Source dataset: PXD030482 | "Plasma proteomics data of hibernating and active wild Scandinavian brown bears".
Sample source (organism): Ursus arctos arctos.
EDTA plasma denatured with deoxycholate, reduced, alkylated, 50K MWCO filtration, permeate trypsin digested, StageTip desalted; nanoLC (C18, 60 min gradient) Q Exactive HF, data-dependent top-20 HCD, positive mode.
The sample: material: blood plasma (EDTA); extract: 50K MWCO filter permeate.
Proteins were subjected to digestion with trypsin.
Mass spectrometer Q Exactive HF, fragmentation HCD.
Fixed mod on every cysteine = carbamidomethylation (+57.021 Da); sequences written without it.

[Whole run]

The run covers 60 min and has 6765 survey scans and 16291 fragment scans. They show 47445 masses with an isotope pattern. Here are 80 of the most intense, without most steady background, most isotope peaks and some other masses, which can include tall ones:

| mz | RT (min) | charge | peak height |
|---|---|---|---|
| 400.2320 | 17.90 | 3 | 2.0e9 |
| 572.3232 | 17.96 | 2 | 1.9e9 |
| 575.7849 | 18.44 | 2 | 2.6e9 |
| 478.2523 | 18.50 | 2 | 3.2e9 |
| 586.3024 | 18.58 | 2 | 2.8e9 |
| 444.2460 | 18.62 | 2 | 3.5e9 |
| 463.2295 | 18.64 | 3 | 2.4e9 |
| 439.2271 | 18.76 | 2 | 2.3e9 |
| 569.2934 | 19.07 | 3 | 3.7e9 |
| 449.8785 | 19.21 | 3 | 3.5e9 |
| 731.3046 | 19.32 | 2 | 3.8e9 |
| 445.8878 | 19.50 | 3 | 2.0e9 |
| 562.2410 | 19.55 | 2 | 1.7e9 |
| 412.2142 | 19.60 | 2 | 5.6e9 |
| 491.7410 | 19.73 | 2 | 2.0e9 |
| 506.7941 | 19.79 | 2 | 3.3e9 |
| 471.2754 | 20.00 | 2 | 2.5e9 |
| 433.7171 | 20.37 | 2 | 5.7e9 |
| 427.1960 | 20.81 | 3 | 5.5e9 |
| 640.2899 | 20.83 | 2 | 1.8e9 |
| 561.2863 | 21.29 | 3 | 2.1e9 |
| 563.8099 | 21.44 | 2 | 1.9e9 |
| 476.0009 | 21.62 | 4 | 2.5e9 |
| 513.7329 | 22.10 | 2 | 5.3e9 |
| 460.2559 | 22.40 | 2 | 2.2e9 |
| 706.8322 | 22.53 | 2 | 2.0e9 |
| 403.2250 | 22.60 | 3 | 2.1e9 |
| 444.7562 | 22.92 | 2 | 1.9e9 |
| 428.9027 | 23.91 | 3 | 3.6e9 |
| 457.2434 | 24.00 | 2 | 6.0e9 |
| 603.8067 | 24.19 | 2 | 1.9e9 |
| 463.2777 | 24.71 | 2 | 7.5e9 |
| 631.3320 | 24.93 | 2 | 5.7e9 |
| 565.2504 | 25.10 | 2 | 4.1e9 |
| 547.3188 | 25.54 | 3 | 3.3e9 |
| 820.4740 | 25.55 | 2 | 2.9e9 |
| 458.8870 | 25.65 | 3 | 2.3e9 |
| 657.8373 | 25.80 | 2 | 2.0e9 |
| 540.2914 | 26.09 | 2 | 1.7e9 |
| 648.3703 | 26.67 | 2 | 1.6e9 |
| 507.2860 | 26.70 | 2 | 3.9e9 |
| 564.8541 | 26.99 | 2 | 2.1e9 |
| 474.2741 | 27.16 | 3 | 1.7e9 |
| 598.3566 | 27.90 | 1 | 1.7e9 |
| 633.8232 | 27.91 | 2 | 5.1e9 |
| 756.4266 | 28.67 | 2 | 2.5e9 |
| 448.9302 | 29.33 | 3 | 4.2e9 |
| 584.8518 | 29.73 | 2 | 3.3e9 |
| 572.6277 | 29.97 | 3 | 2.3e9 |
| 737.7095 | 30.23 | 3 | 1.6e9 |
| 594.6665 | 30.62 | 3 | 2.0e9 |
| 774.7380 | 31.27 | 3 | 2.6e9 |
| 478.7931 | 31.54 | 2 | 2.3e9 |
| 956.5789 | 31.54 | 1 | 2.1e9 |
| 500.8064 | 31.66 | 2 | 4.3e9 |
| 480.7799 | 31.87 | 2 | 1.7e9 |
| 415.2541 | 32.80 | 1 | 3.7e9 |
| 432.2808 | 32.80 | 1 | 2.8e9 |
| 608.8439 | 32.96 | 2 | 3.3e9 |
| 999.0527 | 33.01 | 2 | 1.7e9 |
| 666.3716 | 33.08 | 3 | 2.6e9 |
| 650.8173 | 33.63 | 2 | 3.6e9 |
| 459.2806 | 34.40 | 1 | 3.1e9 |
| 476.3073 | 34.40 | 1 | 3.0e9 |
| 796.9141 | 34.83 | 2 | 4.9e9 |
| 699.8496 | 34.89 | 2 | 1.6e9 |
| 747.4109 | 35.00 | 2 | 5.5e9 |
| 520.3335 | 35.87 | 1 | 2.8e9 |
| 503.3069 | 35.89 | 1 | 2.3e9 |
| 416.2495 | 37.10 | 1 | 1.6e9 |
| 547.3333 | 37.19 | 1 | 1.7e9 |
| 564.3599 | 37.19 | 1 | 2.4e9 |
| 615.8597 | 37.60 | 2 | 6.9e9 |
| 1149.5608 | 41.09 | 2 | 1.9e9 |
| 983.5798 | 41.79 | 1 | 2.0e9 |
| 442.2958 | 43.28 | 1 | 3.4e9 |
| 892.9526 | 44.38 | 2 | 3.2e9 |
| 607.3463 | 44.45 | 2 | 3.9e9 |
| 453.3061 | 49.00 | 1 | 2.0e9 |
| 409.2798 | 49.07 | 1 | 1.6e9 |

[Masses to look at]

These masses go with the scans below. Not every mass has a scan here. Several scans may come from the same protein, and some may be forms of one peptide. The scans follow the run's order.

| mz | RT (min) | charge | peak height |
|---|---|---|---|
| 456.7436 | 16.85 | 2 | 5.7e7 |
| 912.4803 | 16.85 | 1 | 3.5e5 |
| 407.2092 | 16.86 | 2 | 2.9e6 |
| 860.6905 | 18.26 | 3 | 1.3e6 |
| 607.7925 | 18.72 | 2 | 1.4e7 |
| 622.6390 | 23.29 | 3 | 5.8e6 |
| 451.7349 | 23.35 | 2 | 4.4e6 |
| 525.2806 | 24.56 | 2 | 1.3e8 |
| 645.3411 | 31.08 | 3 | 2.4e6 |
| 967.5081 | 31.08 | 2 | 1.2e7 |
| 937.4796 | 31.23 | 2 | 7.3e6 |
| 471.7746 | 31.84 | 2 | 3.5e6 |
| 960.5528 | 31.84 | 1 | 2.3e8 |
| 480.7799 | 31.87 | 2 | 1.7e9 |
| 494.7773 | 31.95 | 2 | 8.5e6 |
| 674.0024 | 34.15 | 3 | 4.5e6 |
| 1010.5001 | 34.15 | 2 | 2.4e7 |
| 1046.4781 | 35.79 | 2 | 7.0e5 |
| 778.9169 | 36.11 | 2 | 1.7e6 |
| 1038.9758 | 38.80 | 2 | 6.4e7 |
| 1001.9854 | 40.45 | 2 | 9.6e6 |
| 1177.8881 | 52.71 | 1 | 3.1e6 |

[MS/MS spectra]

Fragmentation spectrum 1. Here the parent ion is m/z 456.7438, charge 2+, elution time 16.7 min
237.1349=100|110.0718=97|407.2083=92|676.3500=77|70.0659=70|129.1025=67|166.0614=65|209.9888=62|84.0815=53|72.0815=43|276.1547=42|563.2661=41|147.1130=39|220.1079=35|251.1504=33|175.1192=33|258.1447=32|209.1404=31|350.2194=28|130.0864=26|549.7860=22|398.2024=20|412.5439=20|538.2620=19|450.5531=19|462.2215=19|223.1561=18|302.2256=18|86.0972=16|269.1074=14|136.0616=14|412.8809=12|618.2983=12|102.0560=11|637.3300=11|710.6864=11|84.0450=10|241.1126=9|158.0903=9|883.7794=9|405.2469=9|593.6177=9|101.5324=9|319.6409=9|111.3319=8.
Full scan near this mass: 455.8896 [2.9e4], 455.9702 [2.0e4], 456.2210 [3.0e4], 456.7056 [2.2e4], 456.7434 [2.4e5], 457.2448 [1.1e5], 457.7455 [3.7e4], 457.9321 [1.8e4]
Leading candidate: VHLTGEEK (almost certain, 99%)
From: Hemoglobin subunit beta (HBB, P68011, Ursus maritimus) (or a close relative)
Annotated peaks: 72.0815 [imm(V)]; 84.0450 [imm(E-H2O)]; 84.0815 [imm(K-NH3)]; 86.0972 [imm(L/I)]; 102.0560 [imm(E)]; 110.0718 [imm(H)]; 129.1025 [y1-H2O+]; 130.0864 [y1-NH3+]; 147.1130 [y1+]; 209.1404 [a2+]; 223.1561 [int(HL-CO)]; 237.1349 [b2+]; 251.1504 [int(HL)]; 258.1447 [y2-H2O+]; 276.1547 [y2+]; 350.2194 [b3+]; 398.2024 [y7-H2O++]; 407.2083 [y7++]; 462.2215 [y4+]; 563.2661 [y5+]; 637.3300 [b6+]; 676.3500 [y6+]

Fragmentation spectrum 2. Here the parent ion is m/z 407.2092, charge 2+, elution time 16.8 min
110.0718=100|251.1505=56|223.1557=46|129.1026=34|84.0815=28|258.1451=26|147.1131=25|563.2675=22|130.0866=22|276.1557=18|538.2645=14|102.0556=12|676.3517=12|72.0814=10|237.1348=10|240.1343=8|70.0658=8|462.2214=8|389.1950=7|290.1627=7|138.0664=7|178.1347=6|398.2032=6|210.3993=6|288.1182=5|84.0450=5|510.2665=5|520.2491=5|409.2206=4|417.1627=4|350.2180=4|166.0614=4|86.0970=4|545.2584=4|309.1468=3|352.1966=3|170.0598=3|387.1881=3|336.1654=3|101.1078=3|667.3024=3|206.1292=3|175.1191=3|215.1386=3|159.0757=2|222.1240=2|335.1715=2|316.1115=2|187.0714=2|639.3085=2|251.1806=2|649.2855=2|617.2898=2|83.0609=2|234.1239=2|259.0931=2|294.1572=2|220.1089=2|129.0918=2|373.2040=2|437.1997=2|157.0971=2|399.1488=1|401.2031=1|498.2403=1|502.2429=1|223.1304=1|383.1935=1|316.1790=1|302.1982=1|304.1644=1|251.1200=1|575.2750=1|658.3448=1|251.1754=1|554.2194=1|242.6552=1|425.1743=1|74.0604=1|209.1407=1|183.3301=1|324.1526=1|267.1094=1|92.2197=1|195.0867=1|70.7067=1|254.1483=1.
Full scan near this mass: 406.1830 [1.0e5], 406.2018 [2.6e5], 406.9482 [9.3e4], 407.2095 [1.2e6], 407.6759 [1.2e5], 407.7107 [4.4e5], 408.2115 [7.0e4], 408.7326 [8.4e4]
Relative to scan 1, the neutral mass is about 99.07 Da lighter. The two peak together, so the shorter may have broken off the longer in the ion source. Recurring here: that scan's y1+, y2+, y4+, y5+ and y6+. Shifted by that mass: that scan's b3+ to 251.1505 (b2+ here), b6+ to 538.2645 (b5+ here).
Leading candidate: HLTGEEK (almost certain, 99%)
From: Hemoglobin subunit beta (HBB, P68011, Ursus maritimus) (or a close relative)
Annotated peaks: 74.0604 [imm(T)]; 84.0450 [imm(E-H2O)]; 84.0815 [imm(K-NH3)]; 86.0970 [imm(L/I)]; 101.1078 [imm(K)]; 102.0556 [imm(E)]; 110.0718 [imm(H)]; 129.1026 [y1-H2O+]; 130.0866 [y1-NH3+]; 147.1131 [y1+]; 159.0757 [int(TG)]; 187.0714 [int(GE)]; 215.1386 [int(LT)]; 223.1557 [a2+]; 251.1505 [b2+]; 258.1451 [y2-H2O+]; 259.0931 [int(EE)]; 276.1557 [y2+]; 288.1182 [int(TGE)]; 316.1115 [int(GEE)]; 352.1966 [b3+]; 387.1881 [y3-H2O+]; 398.2032 [prec-H2O++]; 401.2031 [int(LTGE)]; 409.2206 [b4+]; 417.1627 [int(TGEE)]; 462.2214 [y4+]; 510.2665 [a5+]; 520.2491 [b5-H2O+]; 538.2645 [b5+]; 545.2584 [y5-H2O+]; 563.2675 [y5+]; 639.3085 [a6+]; 658.3448 [y6-H2O+]; 667.3024 [b6+]; 676.3517 [y6+]

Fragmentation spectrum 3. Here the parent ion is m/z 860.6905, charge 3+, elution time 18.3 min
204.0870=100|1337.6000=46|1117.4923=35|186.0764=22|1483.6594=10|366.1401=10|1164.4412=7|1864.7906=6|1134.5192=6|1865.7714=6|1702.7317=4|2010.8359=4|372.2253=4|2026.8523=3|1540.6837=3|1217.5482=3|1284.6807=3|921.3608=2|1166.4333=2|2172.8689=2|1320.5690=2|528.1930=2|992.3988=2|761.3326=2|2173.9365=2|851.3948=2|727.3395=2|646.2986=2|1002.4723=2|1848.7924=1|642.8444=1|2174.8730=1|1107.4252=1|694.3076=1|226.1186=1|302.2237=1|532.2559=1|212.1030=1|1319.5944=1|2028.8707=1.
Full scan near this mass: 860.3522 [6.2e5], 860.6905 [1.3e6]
Leading candidate: VPNSDQKDSDGDGVGDACDNCPQK with an M+2 precursor (highly likely, 90%)
From: Cartilage oligomeric matrix protein (COMP, A0A452SU76, Ursus americanus)
Annotated peaks: 372.2253 [y3+]; 532.2559 [y4+]; 646.2986 [y5+]; 761.3326 [y6+]; 921.3608 [y7+]; 992.3988 [y8+]; 1107.4252 [y9+]; 1164.4412 [y10+]

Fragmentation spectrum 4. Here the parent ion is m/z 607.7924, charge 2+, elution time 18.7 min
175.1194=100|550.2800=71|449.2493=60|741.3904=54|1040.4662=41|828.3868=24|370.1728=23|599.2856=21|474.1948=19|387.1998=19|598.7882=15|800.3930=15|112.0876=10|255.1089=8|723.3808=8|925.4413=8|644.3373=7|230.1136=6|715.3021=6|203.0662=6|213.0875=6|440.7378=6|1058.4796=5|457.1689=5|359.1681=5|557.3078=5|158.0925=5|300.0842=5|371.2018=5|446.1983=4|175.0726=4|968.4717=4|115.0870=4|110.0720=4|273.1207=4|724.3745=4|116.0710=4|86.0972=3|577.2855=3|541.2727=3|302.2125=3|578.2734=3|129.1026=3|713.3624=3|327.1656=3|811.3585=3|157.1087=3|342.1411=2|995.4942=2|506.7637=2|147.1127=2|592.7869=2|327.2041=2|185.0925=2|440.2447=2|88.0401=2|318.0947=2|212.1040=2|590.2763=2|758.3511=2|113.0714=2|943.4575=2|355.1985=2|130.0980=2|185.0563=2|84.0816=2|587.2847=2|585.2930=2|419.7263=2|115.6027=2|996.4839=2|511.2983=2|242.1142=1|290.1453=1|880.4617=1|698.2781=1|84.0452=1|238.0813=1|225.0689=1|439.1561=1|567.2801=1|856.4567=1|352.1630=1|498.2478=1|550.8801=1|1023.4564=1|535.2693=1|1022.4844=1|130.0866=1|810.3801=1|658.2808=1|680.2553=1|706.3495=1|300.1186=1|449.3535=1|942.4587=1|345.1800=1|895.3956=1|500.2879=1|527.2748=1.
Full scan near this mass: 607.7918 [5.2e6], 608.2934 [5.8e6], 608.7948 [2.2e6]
Leading candidate: DSN[Deamidated]RPSGIPDR (almost certain, 99%)
From: Ig-like domain-containing protein (A0A452QLV6, Ursus americanus)
Annotated peaks: 86.0972 [imm(L/I)]; 88.0401 [a1+]; 112.0876 [imm(R-NH3)]; 157.1087 [y1-H2O+]; 158.0925 [y1-NH3+]; 175.0726 [a2+]; 175.1194 [y1+]; 185.0563 [b2-H2O+]; 185.0925 [int(PS)]; 203.0662 [b2+]; 213.0875 [int(PD)]; 242.1142 [int(PSG)]; 273.1207 [y2-NH3+]; 290.1453 [y2+]; 300.0842 [b3-H2O+]; 318.0947 [b3+]; 355.1985 [int(PSGI)]; 359.1681 [int(SN[Deamidated]R)]; 370.1728 [y3-NH3+]; 371.2018 [y7++]; 387.1998 [y3+]; 440.2447 [y8-H2O++]; 440.7378 [y8-NH3++]; 446.1983 [a4+]; 449.2493 [y8++]; 457.1689 [b4-NH3+]; 474.1948 [b4+]; 498.2478 [y9-NH3++]; 500.2879 [y4+]; 506.7637 [y9++]; 541.2727 [y10-H2O++]; 550.2800 [y10++]; 557.3078 [y5+]; 567.2801 [int(PSGIPD)]; 598.7882 [prec-H2O++]; 599.2856 [prec-NH3++]; 644.3373 [y6+]; 658.2808 [b6+]; 698.2781 [b7-NH3+]; 715.3021 [b7+]; 723.3808 [y7-H2O+]; 741.3904 [y7+]; 800.3930 [a8+]; 810.3801 [b8-H2O+]; 811.3585 [b8-NH3+]; 828.3868 [b8+]; 880.4617 [y8-NH3+]; 925.4413 [b9+]; 995.4942 [y9-NH3+]; 1040.4662 [b10+]

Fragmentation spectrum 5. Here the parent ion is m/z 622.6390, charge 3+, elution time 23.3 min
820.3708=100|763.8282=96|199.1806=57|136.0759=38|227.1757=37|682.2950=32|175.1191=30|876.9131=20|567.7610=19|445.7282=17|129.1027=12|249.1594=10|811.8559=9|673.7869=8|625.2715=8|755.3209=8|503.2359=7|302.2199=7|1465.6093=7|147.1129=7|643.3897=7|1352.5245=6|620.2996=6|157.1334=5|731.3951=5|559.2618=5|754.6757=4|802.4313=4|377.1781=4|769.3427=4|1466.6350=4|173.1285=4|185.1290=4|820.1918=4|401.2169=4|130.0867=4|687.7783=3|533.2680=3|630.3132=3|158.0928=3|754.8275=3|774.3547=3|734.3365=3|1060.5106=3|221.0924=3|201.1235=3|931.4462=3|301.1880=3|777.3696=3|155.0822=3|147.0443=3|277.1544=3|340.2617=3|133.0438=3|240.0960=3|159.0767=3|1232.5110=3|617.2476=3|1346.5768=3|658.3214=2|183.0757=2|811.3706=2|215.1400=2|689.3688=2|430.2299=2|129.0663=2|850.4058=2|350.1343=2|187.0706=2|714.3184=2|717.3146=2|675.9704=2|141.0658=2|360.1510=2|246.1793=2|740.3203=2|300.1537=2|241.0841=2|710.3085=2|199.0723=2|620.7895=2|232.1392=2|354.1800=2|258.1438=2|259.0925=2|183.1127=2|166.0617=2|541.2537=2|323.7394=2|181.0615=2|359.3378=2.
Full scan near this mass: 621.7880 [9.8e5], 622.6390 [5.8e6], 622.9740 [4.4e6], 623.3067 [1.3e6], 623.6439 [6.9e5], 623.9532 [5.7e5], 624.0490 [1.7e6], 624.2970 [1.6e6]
Leading candidate: LLIYNDEN[Deamidated]RNSGVSDR (highly likely, 95%)
From: Ig-like domain-containing protein (A0A452QJG8, Ursus americanus)
Annotated peaks: 136.0759 [imm(Y)]; 158.0928 [y1-NH3+]; 175.1191 [y1+]; 199.1806 [a2+]; 227.1757 [b2+]; 249.1594 [int(IY-CO)]; 277.1544 [int(IY)]; 340.2617 [b3+]; 360.1510 [y3-NH3+]; 377.1781 [y3+]; 445.7282 [y8++]; 503.2359 [y9++]; 533.2680 [y5+]; 567.7610 [y10++]; 620.2996 [y6+]; 625.2715 [y11++]; 658.3214 [b11-H2O++]; 673.7869 [y12-NH3++]; 682.2950 [y12++]; 717.3146 [y7-NH3+]; 734.3365 [y7+]; 754.8275 [y13-H2O++]; 755.3209 [y13-NH3++]; 763.8282 [y13++]; 811.3706 [y14-H2O++]; 811.8559 [y14-NH3++]; 820.3708 [y14++]; 876.9131 [y15++]; 1232.5110 [y11-NH3+]

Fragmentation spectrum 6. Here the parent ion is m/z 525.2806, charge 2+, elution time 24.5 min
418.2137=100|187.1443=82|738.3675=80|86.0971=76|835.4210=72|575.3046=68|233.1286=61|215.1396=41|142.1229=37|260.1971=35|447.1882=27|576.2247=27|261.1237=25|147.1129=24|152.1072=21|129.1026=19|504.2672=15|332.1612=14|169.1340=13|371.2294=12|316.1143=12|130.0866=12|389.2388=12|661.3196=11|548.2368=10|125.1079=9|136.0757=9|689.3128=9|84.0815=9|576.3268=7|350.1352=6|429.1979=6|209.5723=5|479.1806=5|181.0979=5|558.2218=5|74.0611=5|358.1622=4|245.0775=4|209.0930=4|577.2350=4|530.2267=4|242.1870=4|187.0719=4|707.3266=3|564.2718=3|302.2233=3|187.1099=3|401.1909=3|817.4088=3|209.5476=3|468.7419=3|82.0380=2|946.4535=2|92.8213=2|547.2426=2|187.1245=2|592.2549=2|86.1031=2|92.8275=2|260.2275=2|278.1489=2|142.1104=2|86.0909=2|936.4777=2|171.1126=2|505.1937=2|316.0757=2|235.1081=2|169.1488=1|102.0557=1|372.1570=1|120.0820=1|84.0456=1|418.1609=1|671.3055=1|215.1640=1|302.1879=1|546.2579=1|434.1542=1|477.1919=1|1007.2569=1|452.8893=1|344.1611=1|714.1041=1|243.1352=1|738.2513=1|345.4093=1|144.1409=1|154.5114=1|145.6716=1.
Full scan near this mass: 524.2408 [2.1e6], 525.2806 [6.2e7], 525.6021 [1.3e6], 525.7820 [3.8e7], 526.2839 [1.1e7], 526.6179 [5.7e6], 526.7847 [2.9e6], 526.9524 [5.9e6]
Leading candidate: LTPYADELK (almost certain, 99%)
From: Apolipoprotein A-I (APOA1, A0A452T8S8, Ursus maritimus)
Annotated peaks: 74.0611 [imm(T)]; 84.0456 [imm(E-H2O)]; 84.0815 [imm(K-NH3)]; 86.0971 [imm(L/I)]; 102.0557 [imm(E)]; 129.1026 [y1-H2O+]; 130.0866 [y1-NH3+]; 136.0757 [imm(Y)]; 147.1129 [y1+]; 187.0719 [int(AD)]; 187.1443 [a2+]; 215.1396 [b2+]; 233.1286 [int(PY-CO)]; 235.1081 [int(YA)]; 242.1870 [y2-H2O+]; 243.1352 [int(EL)]; 245.0775 [int(DE)]; 260.1971 [y2+]; 261.1237 [int(PY)]; 316.1143 [int(ADE)]; 332.1612 [int(PYA)]; 350.1352 [int(YAD)]; 358.1622 [int(DEL)]; 371.2294 [y3-H2O+]; 389.2388 [y3+]; 418.2137 [y7++]; 429.1979 [int(ADEL)]; 447.1882 [int(PYAD)]; 468.7419 [y8++]; 479.1806 [int(YADE)]; 504.2672 [y4+]; 575.3046 [y5+]; 661.3196 [b6+]; 689.3128 [int(PYADEL)]; 738.3675 [y6+]; 817.4088 [y7-H2O+]; 835.4210 [y7+]

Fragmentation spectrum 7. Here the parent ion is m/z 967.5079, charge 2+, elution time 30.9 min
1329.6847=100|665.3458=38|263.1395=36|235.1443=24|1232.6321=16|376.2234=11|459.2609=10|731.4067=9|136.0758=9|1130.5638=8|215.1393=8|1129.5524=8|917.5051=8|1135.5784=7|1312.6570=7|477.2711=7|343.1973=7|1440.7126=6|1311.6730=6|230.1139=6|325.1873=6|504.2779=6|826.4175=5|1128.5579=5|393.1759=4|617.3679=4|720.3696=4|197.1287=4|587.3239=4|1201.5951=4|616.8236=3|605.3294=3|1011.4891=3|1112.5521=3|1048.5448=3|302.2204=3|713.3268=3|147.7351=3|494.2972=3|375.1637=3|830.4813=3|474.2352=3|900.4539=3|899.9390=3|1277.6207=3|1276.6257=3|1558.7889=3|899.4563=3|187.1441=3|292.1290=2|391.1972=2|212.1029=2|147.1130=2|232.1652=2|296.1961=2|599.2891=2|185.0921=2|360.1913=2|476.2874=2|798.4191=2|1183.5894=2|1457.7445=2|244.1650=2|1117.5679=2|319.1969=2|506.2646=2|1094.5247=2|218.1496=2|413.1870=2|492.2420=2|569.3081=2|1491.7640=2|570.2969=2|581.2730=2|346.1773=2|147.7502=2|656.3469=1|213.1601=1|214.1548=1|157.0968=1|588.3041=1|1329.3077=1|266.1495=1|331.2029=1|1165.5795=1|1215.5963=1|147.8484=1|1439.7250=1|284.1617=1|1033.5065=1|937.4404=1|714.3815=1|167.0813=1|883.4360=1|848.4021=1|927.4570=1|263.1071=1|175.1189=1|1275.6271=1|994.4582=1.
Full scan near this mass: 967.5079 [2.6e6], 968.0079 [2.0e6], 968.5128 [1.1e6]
Leading candidate: YVLTQPPSMSVNLGQTAK (almost certain, 99%)
From: Ig-like domain-containing protein (A0A452QLV6, Ursus americanus)
Annotated peaks: 136.0758 [imm(Y)]; 147.1130 [y1+]; 157.0968 [int(PS-CO)]; 167.0813 [int(PS-H2O)]; 185.0921 [int(PS)]; 187.1441 [int(LT-CO)]; 197.1287 [int(LT-H2O)]; 212.1029 [int(TQ-H2O)]; 213.1601 [int(VL)]; 215.1393 [int(LT)]; 218.1496 [y2+]; 230.1139 [int(TQ)]; 235.1443 [a2+]; 263.1395 [b2+]; 319.1969 [y3+]; 325.1873 [int(LTQ-H2O)]; 343.1973 [int(LTQ)]; 376.2234 [b3+]; 413.1870 [int(PPSM)]; 459.2609 [y9++]; 477.2711 [b4+]; 504.2779 [y5+]; 587.3239 [b5-H2O+]; 588.3041 [b5-NH3+]; 599.2891 [int(PPSMSV)]; 605.3294 [b5+]; 616.8236 [y12++]; 617.3679 [y6+]; 656.3469 [y13-H2O++]; 665.3458 [y13++]; 714.3815 [y7-NH3+]; 720.3696 [y14-H2O++]; 731.4067 [y7+]; 830.4813 [y8+]; 917.5051 [y9+]; 1048.5448 [y10+]; 1117.5679 [y11-H2O+]; 1135.5784 [y11+]; 1215.5963 [y12-NH3+]; 1232.6321 [y12+]; 1311.6730 [y13-H2O+]; 1312.6570 [y13-NH3+]; 1329.6847 [y13+]; 1439.7250 [y14-H2O+]; 1440.7126 [y14-NH3+]; 1457.7445 [y14+]; 1558.7889 [y15+]

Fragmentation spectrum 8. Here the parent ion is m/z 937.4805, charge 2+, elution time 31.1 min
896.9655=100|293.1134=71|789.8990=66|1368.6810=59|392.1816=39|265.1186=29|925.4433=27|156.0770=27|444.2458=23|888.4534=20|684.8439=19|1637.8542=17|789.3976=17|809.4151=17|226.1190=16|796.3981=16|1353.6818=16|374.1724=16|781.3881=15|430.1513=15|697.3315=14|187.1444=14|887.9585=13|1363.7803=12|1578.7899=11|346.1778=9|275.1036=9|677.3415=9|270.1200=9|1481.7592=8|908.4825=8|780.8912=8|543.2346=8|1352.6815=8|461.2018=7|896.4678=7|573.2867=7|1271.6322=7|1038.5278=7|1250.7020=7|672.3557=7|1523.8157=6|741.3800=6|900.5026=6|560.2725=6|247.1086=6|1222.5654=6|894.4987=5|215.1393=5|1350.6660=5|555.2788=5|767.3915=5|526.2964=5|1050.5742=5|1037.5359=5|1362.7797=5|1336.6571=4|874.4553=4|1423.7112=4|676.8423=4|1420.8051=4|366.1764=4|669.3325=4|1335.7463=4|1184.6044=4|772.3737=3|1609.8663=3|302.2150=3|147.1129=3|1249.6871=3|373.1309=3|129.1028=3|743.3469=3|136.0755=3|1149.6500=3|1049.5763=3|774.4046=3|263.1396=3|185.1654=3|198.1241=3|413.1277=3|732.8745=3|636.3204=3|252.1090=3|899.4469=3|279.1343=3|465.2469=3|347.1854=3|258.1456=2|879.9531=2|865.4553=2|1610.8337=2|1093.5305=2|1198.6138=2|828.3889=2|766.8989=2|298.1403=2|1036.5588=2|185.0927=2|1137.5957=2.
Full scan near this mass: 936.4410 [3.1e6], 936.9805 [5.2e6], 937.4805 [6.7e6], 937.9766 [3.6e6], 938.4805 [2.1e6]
Leading candidate: no reliable match

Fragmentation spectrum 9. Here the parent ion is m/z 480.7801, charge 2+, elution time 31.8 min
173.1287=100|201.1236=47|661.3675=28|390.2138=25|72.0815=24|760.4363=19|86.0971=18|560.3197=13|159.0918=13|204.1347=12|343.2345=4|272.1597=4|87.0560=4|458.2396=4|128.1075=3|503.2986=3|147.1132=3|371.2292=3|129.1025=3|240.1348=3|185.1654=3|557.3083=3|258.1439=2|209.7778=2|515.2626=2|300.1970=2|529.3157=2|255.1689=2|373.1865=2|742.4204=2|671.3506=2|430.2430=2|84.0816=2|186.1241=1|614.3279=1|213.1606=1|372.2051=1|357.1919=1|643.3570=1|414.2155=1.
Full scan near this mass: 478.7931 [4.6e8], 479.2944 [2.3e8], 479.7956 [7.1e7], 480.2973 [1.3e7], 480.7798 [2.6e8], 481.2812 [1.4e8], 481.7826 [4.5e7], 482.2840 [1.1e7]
Leading candidate: SLVTGLWGK (almost certain, 99%)
From: Hemoglobin subunit beta (HBB, P68011, Ursus maritimus) (or a close relative)
Annotated peaks: 72.0815 [imm(V)]; 84.0816 [imm(K-NH3)]; 86.0971 [imm(L/I)]; 129.1025 [y1-H2O+]; 147.1132 [y1+]; 159.0918 [imm(W)]; 173.1287 [a2+]; 185.1654 [int(LV-CO)]; 186.1241 [y2-H2O+]; 201.1236 [b2+]; 204.1347 [y2+]; 213.1606 [int(LV)]; 240.1348 [int(VTG-H2O)]; 258.1439 [int(VTG)]; 272.1597 [int(TGL)]; 357.1919 [int(GLW)]; 371.2292 [int(LVTG)]; 372.2051 [y7-NH3++]; 373.1865 [y3-NH3+]; 390.2138 [y3+]; 414.2155 [int(GLWG)]; 458.2396 [int(TGLW)]; 503.2986 [y4+]; 560.3197 [y5+]; 643.3570 [y6-H2O+]; 661.3675 [y6+]; 742.4204 [y7-H2O+]; 760.4363 [y7+]

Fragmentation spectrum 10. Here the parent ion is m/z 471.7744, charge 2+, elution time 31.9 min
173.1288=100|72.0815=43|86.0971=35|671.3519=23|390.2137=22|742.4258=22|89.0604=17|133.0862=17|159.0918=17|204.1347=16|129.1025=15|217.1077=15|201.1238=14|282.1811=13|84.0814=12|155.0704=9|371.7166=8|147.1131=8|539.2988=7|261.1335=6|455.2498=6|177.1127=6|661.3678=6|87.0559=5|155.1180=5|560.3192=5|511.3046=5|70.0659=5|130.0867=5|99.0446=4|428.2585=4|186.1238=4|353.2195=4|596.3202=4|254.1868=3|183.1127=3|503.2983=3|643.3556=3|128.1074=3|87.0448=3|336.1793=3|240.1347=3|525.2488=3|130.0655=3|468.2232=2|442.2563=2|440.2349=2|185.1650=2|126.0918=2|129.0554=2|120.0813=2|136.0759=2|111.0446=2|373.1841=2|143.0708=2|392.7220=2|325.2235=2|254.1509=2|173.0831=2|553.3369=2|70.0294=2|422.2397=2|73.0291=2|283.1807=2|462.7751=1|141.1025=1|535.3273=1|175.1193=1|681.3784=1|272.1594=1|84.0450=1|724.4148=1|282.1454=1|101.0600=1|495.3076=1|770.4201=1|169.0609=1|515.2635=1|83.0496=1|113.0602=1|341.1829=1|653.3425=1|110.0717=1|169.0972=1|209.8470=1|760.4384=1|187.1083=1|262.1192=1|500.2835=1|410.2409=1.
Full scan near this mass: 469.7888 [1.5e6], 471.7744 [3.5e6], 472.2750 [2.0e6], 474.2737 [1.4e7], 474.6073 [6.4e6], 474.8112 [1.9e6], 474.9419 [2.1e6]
Leading candidate: unidentified

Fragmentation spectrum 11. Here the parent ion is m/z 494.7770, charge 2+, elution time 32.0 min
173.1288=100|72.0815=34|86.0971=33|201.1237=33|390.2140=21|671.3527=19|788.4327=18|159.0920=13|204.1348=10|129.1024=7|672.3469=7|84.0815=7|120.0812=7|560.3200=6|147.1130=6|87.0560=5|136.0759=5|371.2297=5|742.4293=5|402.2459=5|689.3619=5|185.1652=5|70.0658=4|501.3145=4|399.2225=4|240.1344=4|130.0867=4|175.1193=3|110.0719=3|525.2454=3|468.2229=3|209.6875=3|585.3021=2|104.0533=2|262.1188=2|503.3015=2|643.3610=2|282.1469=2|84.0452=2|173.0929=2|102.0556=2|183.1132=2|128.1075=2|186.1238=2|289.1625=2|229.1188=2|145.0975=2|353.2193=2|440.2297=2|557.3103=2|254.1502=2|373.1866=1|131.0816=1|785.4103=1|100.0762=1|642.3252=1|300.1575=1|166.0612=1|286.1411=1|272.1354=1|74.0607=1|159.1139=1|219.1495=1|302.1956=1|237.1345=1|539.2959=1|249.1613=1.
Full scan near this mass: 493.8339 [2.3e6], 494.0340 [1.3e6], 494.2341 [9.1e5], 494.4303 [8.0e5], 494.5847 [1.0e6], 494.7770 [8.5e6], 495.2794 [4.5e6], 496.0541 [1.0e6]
Against scan 9, the neutral mass is about 27.99 Da heavier. Shared peaks include that scan's b2+, y1+, y2+, y3+, y4+ and y5+. Moved by the same mass: scan 9's y6+ to 689.3619, y7+ to 788.4327.
Leading candidate: SLVT[Formyl]GLWGK (highly likely, 90%)
From: Hemoglobin subunit beta (HBB, P68011, Ursus maritimus) (or a close relative)
Annotated peaks: 72.0815 [imm(V)]; 84.0815 [imm(K-NH3)]; 86.0971 [imm(L/I)]; 129.1024 [y1-H2O+]; 130.0867 [y1-NH3+]; 147.1130 [y1+]; 159.0920 [imm(W)]; 173.1288 [a2+]; 183.1132 [b2-H2O+]; 186.1238 [y2-H2O+]; 201.1237 [b2+]; 204.1348 [y2+]; 229.1188 [int(VT[Formyl])]; 282.1469 [int(T[Formyl]GL-H2O)]; 286.1411 [int(VT[Formyl]G)]; 300.1575 [int(T[Formyl]GL)]; 373.1866 [y3-NH3+]; 390.2140 [y3+]; 399.2225 [int(LVT[Formyl]G)]; 503.3015 [y4+]; 560.3200 [y5+]; 671.3527 [y6-H2O+]; 689.3619 [y6+]; 788.4327 [y7+]

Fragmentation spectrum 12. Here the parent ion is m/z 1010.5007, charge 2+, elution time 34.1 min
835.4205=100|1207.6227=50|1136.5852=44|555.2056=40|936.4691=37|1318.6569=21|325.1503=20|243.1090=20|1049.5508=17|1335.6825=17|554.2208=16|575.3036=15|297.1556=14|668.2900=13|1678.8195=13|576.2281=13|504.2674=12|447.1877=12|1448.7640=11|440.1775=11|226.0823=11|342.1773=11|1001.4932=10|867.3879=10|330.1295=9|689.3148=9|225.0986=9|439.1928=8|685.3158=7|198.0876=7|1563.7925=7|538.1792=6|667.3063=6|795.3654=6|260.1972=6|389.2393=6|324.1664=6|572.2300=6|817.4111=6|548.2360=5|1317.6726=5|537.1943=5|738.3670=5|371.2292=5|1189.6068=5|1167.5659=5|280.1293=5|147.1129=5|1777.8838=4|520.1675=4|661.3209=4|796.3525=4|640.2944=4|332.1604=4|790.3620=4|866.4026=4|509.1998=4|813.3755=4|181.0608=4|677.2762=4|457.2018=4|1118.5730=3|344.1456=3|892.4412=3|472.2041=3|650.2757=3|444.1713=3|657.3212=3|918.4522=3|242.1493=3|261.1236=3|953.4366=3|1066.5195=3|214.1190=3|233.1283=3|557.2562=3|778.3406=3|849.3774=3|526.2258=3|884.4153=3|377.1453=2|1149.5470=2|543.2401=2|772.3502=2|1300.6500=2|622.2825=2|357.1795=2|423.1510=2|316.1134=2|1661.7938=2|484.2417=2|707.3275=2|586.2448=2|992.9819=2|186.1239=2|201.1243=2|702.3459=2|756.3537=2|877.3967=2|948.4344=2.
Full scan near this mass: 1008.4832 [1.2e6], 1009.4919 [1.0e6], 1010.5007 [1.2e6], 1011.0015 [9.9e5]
Against scan 6, this peptide measures about 970.44 Da heavier. Recurring here: that scan's y1+, y2+, y3+, y4+, y5+, y6+ and y7+.
Leading candidate: QNVDDLQASLTPYADELK (almost certain, 99%)
From: Apolipoprotein A-I (APOA1, A0A452T8S8, Ursus maritimus)
Annotated peaks: 147.1129 [y1+]; 186.1239 [int(NV-CO)]; 201.1243 [int(SL)]; 214.1190 [int(NV)]; 225.0986 [b2-H2O+]; 226.0823 [b2-NH3+]; 233.1283 [int(PY-CO)]; 242.1493 [int(LQ)]; 243.1090 [b2+]; 260.1972 [y2+]; 261.1236 [int(PY)]; 316.1134 [int(ADE)]; 324.1664 [b3-H2O+]; 325.1503 [b3-NH3+]; 330.1295 [int(VDD)]; 332.1604 [int(PYA)]; 342.1773 [b3+]; 344.1456 [int(DDL)]; 357.1795 [int(DLQ)]; 371.2292 [y3-H2O+]; 389.2393 [y3+]; 439.1928 [b4-H2O+]; 440.1775 [b4-NH3+]; 444.1713 [int(NVDD)]; 447.1877 [int(PYAD)]; 457.2018 [b4+]; 472.2041 [int(DDLQ)]; 504.2674 [y4+]; 554.2208 [b5-H2O+]; 555.2056 [b5-NH3+]; 572.2300 [b5+]; 575.3036 [y5+]; 576.2281 [int(PYADE)]; 657.3212 [a6+]; 667.3063 [b6-H2O+]; 668.2900 [b6-NH3+]; 685.3158 [b6+]; 689.3148 [int(PYADEL)]; 738.3670 [y6+]; 795.3654 [b7-H2O+]; 796.3525 [b7-NH3+]; 813.3755 [b7+]; 817.4111 [y7-H2O+]; 835.4205 [y7+]; 866.4026 [b8-H2O+]; 867.3879 [b8-NH3+]; 884.4153 [b8+]; 918.4522 [y8-H2O+]; 936.4691 [y8+]; 953.4366 [b9-H2O+]; 1001.4932 [prec-H2O++]; 1049.5508 [y9+]; 1066.5195 [b10-H2O+]; 1118.5730 [y10-H2O+]; 1136.5852 [y10+]; 1167.5659 [b11-H2O+]; 1189.6068 [y11-H2O+]; 1207.6227 [y11+]; 1317.6726 [y12-H2O+]; 1318.6569 [y12-NH3+]; 1335.6825 [y12+]; 1448.7640 [y13+]; 1563.7925 [y14+]; 1661.7938 [y15-NH3+]; 1678.8195 [y15+]; 1777.8838 [y16+]

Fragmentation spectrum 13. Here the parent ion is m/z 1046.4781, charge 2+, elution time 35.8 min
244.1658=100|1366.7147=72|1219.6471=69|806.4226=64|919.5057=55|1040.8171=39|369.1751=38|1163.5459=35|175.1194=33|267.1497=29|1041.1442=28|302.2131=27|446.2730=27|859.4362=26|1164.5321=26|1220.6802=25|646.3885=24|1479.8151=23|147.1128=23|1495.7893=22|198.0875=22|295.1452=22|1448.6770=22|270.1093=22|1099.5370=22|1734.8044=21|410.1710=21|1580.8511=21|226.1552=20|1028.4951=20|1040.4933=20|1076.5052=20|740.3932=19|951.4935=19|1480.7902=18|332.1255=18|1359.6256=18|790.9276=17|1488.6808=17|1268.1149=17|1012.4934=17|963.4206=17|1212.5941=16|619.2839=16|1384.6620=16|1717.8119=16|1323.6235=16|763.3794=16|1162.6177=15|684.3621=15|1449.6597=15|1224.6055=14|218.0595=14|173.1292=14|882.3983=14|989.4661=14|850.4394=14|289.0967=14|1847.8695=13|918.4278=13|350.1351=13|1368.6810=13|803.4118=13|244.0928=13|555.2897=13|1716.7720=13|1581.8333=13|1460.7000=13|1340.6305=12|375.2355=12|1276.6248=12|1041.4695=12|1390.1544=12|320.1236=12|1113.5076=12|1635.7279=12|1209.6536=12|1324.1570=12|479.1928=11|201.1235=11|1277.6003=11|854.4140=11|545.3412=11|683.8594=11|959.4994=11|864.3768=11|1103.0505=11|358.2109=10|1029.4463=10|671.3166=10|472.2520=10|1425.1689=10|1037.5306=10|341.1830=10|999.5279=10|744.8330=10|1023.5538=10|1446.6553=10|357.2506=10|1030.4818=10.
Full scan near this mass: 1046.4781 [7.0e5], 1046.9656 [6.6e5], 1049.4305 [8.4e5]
Leading candidate: FFDSFGDLSSADAIM[Oxidation]NNPK (highly likely, 90%)
From: Hemoglobin subunit beta (HBB, P68011, Ursus maritimus) (or a close relative)
Annotated peaks: 147.1128 [y1+]; 226.1552 [y2-H2O+]; 244.1658 [y2+]; 267.1497 [a2+]; 295.1452 [b2+]; 341.1830 [y3-NH3+]; 358.2109 [y3+]; 410.1710 [b3+]; 472.2520 [y4+]; 479.1928 [b4-H2O+]; 555.2897 [y5-CH4SO+]; 619.2839 [y5+]; 803.4118 [y7+]; 918.4278 [y8+]; 989.4661 [y9+]; 1076.5052 [y10+]; 1099.5370 [y11-CH4SO+]; 1163.5459 [y11+]; 1276.6248 [y12+]; 1448.6770 [y14+]

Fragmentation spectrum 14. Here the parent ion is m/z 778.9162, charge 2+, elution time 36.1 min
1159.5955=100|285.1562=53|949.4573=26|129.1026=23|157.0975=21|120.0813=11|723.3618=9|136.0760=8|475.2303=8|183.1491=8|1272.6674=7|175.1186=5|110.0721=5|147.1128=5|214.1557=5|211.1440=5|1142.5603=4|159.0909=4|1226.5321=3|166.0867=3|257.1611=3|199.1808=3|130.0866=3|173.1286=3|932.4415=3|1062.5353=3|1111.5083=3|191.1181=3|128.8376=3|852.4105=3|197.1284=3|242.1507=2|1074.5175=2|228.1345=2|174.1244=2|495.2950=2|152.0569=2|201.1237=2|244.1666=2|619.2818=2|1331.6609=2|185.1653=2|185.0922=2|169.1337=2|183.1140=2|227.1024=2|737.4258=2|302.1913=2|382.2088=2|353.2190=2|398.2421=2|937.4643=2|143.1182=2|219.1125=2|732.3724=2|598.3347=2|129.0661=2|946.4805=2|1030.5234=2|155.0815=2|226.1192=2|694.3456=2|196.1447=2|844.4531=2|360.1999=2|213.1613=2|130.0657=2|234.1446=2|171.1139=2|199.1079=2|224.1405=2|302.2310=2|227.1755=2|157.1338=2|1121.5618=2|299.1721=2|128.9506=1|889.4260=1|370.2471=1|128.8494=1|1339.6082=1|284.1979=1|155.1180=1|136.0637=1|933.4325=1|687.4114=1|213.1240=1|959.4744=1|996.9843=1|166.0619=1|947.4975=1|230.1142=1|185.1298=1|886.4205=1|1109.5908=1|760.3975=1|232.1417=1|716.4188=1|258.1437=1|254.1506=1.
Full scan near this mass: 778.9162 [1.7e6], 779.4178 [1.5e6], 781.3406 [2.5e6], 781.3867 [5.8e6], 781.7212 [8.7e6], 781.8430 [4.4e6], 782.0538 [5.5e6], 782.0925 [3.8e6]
Leading candidate: GVQIPLPEGMNFVR (almost certain, 99%)
From: Phospholipid transfer protein (PLTP, A0A452R381, Ursus americanus)
Annotated peaks: 120.0813 [imm(F)]; 129.1026 [a2+]; 157.0975 [b2+]; 175.1186 [y1+]; 183.1491 [int(IP-CO)]; 199.1079 [int(PE-CO)]; 211.1440 [int(IP)]; 214.1557 [int(QI-CO)]; 227.1024 [int(PE)]; 228.1345 [int(VQ)]; 242.1507 [int(QI)]; 257.1611 [a3+]; 285.1562 [b3+]; 370.2471 [a4+]; 398.2421 [b4+]; 475.2303 [y8++]; 495.2950 [b5+]; 687.4114 [b7-H2O+]; 723.3618 [y6+]; 852.4105 [y7+]; 932.4415 [y8-NH3+]; 949.4573 [y8+]; 1062.5353 [y9+]; 1142.5603 [y10-NH3+]; 1159.5955 [y10+]; 1272.6674 [y11+]

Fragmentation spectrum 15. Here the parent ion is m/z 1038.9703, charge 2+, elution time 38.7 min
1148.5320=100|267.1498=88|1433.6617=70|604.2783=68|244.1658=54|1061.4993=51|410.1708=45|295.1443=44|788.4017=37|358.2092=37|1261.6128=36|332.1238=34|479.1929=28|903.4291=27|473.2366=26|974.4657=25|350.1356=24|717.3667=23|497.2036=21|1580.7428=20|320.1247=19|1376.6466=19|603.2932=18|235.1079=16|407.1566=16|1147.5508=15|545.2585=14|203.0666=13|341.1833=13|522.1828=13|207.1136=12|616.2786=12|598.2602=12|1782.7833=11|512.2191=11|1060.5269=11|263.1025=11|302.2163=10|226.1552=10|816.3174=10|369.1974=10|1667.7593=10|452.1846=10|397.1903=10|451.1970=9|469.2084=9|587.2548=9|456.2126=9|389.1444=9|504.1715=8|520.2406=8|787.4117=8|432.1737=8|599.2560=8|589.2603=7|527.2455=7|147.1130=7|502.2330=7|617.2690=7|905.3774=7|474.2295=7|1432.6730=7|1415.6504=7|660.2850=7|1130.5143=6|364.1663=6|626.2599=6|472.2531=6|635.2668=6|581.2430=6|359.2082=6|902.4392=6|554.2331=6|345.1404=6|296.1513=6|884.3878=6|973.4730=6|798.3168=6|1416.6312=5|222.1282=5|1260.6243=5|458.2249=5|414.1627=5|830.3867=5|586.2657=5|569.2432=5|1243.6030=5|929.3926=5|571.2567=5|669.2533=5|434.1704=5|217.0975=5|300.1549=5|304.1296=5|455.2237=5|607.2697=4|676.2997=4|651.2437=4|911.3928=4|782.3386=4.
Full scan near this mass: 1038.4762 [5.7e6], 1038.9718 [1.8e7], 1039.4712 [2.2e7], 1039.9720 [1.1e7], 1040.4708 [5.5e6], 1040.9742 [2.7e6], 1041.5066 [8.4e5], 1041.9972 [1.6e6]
Against scan 13, the neutral mass is about 15.02 Da lighter. The peaks in common include scan 13's b2+, b3+, y1+, y2+ and y3+. Shifted by that mass: that scan's y5+ to 604.2783, y7+ to 788.4017, y8+ to 903.4291, y9+ to 974.4657, y10+ to 1061.4993.
Leading candidate: FFDSFGDLSSADAIMN[Deamidated]NPK (almost certain, 98%)
From: Hemoglobin subunit beta (HBB, P68011, Ursus maritimus) (or a close relative)
Annotated peaks: 147.1130 [y1+]; 203.0666 [int(DS)]; 207.1136 [int(SF-CO)]; 217.0975 [int(SF-H2O)]; 226.1552 [y2-H2O+]; 235.1079 [int(SF)]; 244.1658 [y2+]; 263.1025 [int(FD)]; 267.1498 [a2+]; 295.1443 [b2+]; 300.1549 [int(DAI)]; 320.1247 [int(FGD)]; 332.1238 [int(FDS-H2O)]; 341.1833 [y3-NH3+]; 345.1404 [int(SADA)]; 350.1356 [int(FDS)]; 358.2092 [y3+]; 407.1566 [int(DSFG)]; 410.1708 [b3+]; 455.2237 [y4-H2O+]; 456.2126 [y4-NH3+]; 469.2084 [a4+]; 473.2366 [y4+]; 479.1929 [b4-H2O+]; 497.2036 [b4+]; 587.2548 [y5-NH3+]; 604.2783 [y5+]; 626.2599 [b5-H2O+]; 717.3667 [y6+]; 788.4017 [y7+]; 798.3168 [b7-H2O+]; 816.3174 [b7+]; 903.4291 [y8+]; 911.3928 [b8-H2O+]; 929.3926 [b8+]; 974.4657 [y9+]; 1061.4993 [y10+]; 1130.5143 [y11-H2O+]; 1148.5320 [y11+]; 1243.6030 [y12-H2O+]; 1261.6128 [y12+]; 1376.6466 [y13+]; 1415.6504 [y14-H2O+]; 1416.6312 [y14-NH3+]; 1433.6617 [y14+]; 1580.7428 [y15+]; 1667.7593 [y16+]; 1782.7833 [y17+]

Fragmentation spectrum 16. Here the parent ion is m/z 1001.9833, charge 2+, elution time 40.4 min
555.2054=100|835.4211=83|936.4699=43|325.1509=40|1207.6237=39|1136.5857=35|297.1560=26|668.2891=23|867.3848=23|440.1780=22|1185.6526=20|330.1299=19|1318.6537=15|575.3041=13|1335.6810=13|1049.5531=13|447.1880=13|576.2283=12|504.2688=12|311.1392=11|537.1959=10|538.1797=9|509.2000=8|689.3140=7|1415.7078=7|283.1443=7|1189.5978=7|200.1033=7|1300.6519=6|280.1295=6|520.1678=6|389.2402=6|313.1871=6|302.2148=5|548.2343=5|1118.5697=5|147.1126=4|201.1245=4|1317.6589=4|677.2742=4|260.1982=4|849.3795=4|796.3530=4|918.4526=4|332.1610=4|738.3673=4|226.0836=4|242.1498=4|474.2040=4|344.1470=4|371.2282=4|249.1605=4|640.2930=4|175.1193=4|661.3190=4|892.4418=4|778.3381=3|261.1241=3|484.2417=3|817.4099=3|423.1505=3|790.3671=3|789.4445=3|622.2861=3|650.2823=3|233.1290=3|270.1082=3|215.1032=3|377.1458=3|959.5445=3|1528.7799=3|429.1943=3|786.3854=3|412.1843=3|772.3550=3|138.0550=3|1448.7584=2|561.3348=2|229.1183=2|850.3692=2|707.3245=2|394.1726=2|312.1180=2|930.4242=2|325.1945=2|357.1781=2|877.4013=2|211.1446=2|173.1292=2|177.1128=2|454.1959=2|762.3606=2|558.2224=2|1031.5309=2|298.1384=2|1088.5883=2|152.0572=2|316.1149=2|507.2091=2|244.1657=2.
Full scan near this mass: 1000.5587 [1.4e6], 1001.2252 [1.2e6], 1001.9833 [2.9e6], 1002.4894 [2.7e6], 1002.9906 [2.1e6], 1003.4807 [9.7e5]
Against scan 12, the neutral mass is about 17.03 Da lighter. Shared peaks include that scan's y6+, y7+, y8+, y9+, y10+, y11+, y12+ and y13+. Moved by the same mass: scan 12's b3+ to 325.1509, b4+ to 440.1780, b5+ to 555.2054, b6+ to 668.2891, b7+ to 796.3530.
Leading candidate: [Gln->pyro-Glu]-QNVDDLQASLTPYADELK (almost certain, 99%)
From: Apolipoprotein A-I (APOA1, A0A452T8S8, Ursus maritimus)
Annotated peaks: 147.1126 [y1+]; 173.1292 [int(SL-CO)]; 200.1033 [int(QA)]; 201.1245 [int(SL)]; 215.1032 [int(VD)]; 226.0836 [b2+]; 229.1183 [int(DL)]; 233.1290 [int(PY-CO)]; 242.1498 [int(LQ)]; 260.1982 [y2+]; 261.1241 [int(PY)]; 297.1560 [a3+]; 313.1871 [int(LQA)]; 316.1149 [int(ADE)]; 325.1509 [b3+]; 330.1299 [int(VDD)]; 332.1610 [int(PYA)]; 344.1470 [int(DDL)]; 357.1781 [int(DLQ)]; 371.2282 [y3-H2O+]; 389.2402 [y3+]; 412.1843 [a4+]; 423.1505 [b4-NH3+]; 440.1780 [b4+]; 447.1880 [int(PYAD)]; 504.2688 [y4+]; 537.1959 [b5-H2O+]; 538.1797 [b5-NH3+]; 555.2054 [b5+]; 575.3041 [y5+]; 576.2283 [int(PYADE)]; 640.2930 [a6+]; 650.2823 [b6-H2O+]; 668.2891 [b6+]; 689.3140 [int(PYADEL)]; 738.3673 [y6+]; 778.3381 [b7-H2O+]; 796.3530 [b7+]; 817.4099 [y7-H2O+]; 835.4211 [y7+]; 849.3795 [b8-H2O+]; 867.3848 [b8+]; 918.4526 [y8-H2O+]; 936.4699 [y8+]; 1049.5531 [y9+]; 1118.5697 [y10-H2O+]; 1136.5857 [y10+]; 1207.6237 [y11+]; 1317.6589 [y12-H2O+]; 1318.6537 [y12-NH3+]; 1335.6810 [y12+]; 1448.7584 [y13+]
Likely co-fragmented peptide: FYYIDDPEGLEVTITAR [z=2] - 175.1193 [y1+]; 311.1392 [b2+]; 474.2040 [b3+]; 561.3348 [y5+]; 789.4445 [y7+]; 1185.6526 [y11+]; 1415.7078 [y13+]; 1528.7799 [y14+]

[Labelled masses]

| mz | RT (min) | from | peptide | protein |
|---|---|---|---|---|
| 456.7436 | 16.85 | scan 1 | VHLTGEEK | HBB (or a close relative) |
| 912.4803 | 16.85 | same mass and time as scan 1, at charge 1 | VHLTGEEK | HBB (or a close relative) |
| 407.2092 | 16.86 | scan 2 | HLTGEEK | HBB (or a close relative) |
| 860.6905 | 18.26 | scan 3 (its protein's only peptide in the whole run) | VPNSDQKDSDGDGVGDACDNCPQK with an M+2 precursor | COMP (rests on one peptide) |
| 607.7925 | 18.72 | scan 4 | DSN[Deamidated]RPSGIPDR | Ig-like domain-containing protein (A0A452QLV6) |
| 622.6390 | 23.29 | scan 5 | LLIYNDEN[Deamidated]RNSGVSDR | Ig-like domain-containing protein (A0A452QJG8) |
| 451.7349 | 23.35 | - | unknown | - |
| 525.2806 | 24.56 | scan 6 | LTPYADELK | APOA1 |
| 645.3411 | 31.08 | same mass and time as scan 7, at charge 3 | YVLTQPPSMSVNLGQTAK | Ig-like domain-containing protein (A0A452QLV6) |
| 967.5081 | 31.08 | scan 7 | YVLTQPPSMSVNLGQTAK | Ig-like domain-containing protein (A0A452QLV6) |
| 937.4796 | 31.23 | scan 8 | unknown | - |
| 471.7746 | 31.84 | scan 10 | unknown | - |
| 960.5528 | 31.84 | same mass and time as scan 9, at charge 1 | SLVTGLWGK | HBB (or a close relative) |
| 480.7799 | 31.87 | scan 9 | SLVTGLWGK | HBB (or a close relative) |
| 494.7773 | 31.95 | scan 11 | SLVT[Formyl]GLWGK | HBB (or a close relative) |
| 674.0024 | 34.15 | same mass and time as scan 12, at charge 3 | QNVDDLQASLTPYADELK | APOA1 |
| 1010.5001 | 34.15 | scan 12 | QNVDDLQASLTPYADELK | APOA1 |
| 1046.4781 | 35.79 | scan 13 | FFDSFGDLSSADAIM[Oxidation]NNPK | HBB (or a close relative) |
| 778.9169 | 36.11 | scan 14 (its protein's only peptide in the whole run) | GVQIPLPEGMNFVR | PLTP (rests on one peptide) |
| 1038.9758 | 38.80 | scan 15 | FFDSFGDLSSADAIMN[Deamidated]NPK | HBB (or a close relative) |
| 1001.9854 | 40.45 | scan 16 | [Gln->pyro-Glu]-QNVDDLQASLTPYADELK | APOA1 |
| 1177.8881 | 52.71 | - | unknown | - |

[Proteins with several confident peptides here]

- Scans 1, 2, 9, 11, 13 and 15: 4 peptides of Hemoglobin subunit beta (HBB, P68011, Ursus maritimus). These scans cover residues 1-17 and 41-59 of its 146 residues.
- Scans 4 and 7: 2 peptides of Ig-like domain-containing protein (A0A452QLV6, Ursus americanus). These scans cover residues 4-21 and 52-62 of its 106 residues.
- Scans 6, 12 and 16: 2 peptides of Apolipoprotein A-I (APOA1, A0A452T8S8, Ursus maritimus). These scans cover residues 203-220 of its 272 residues.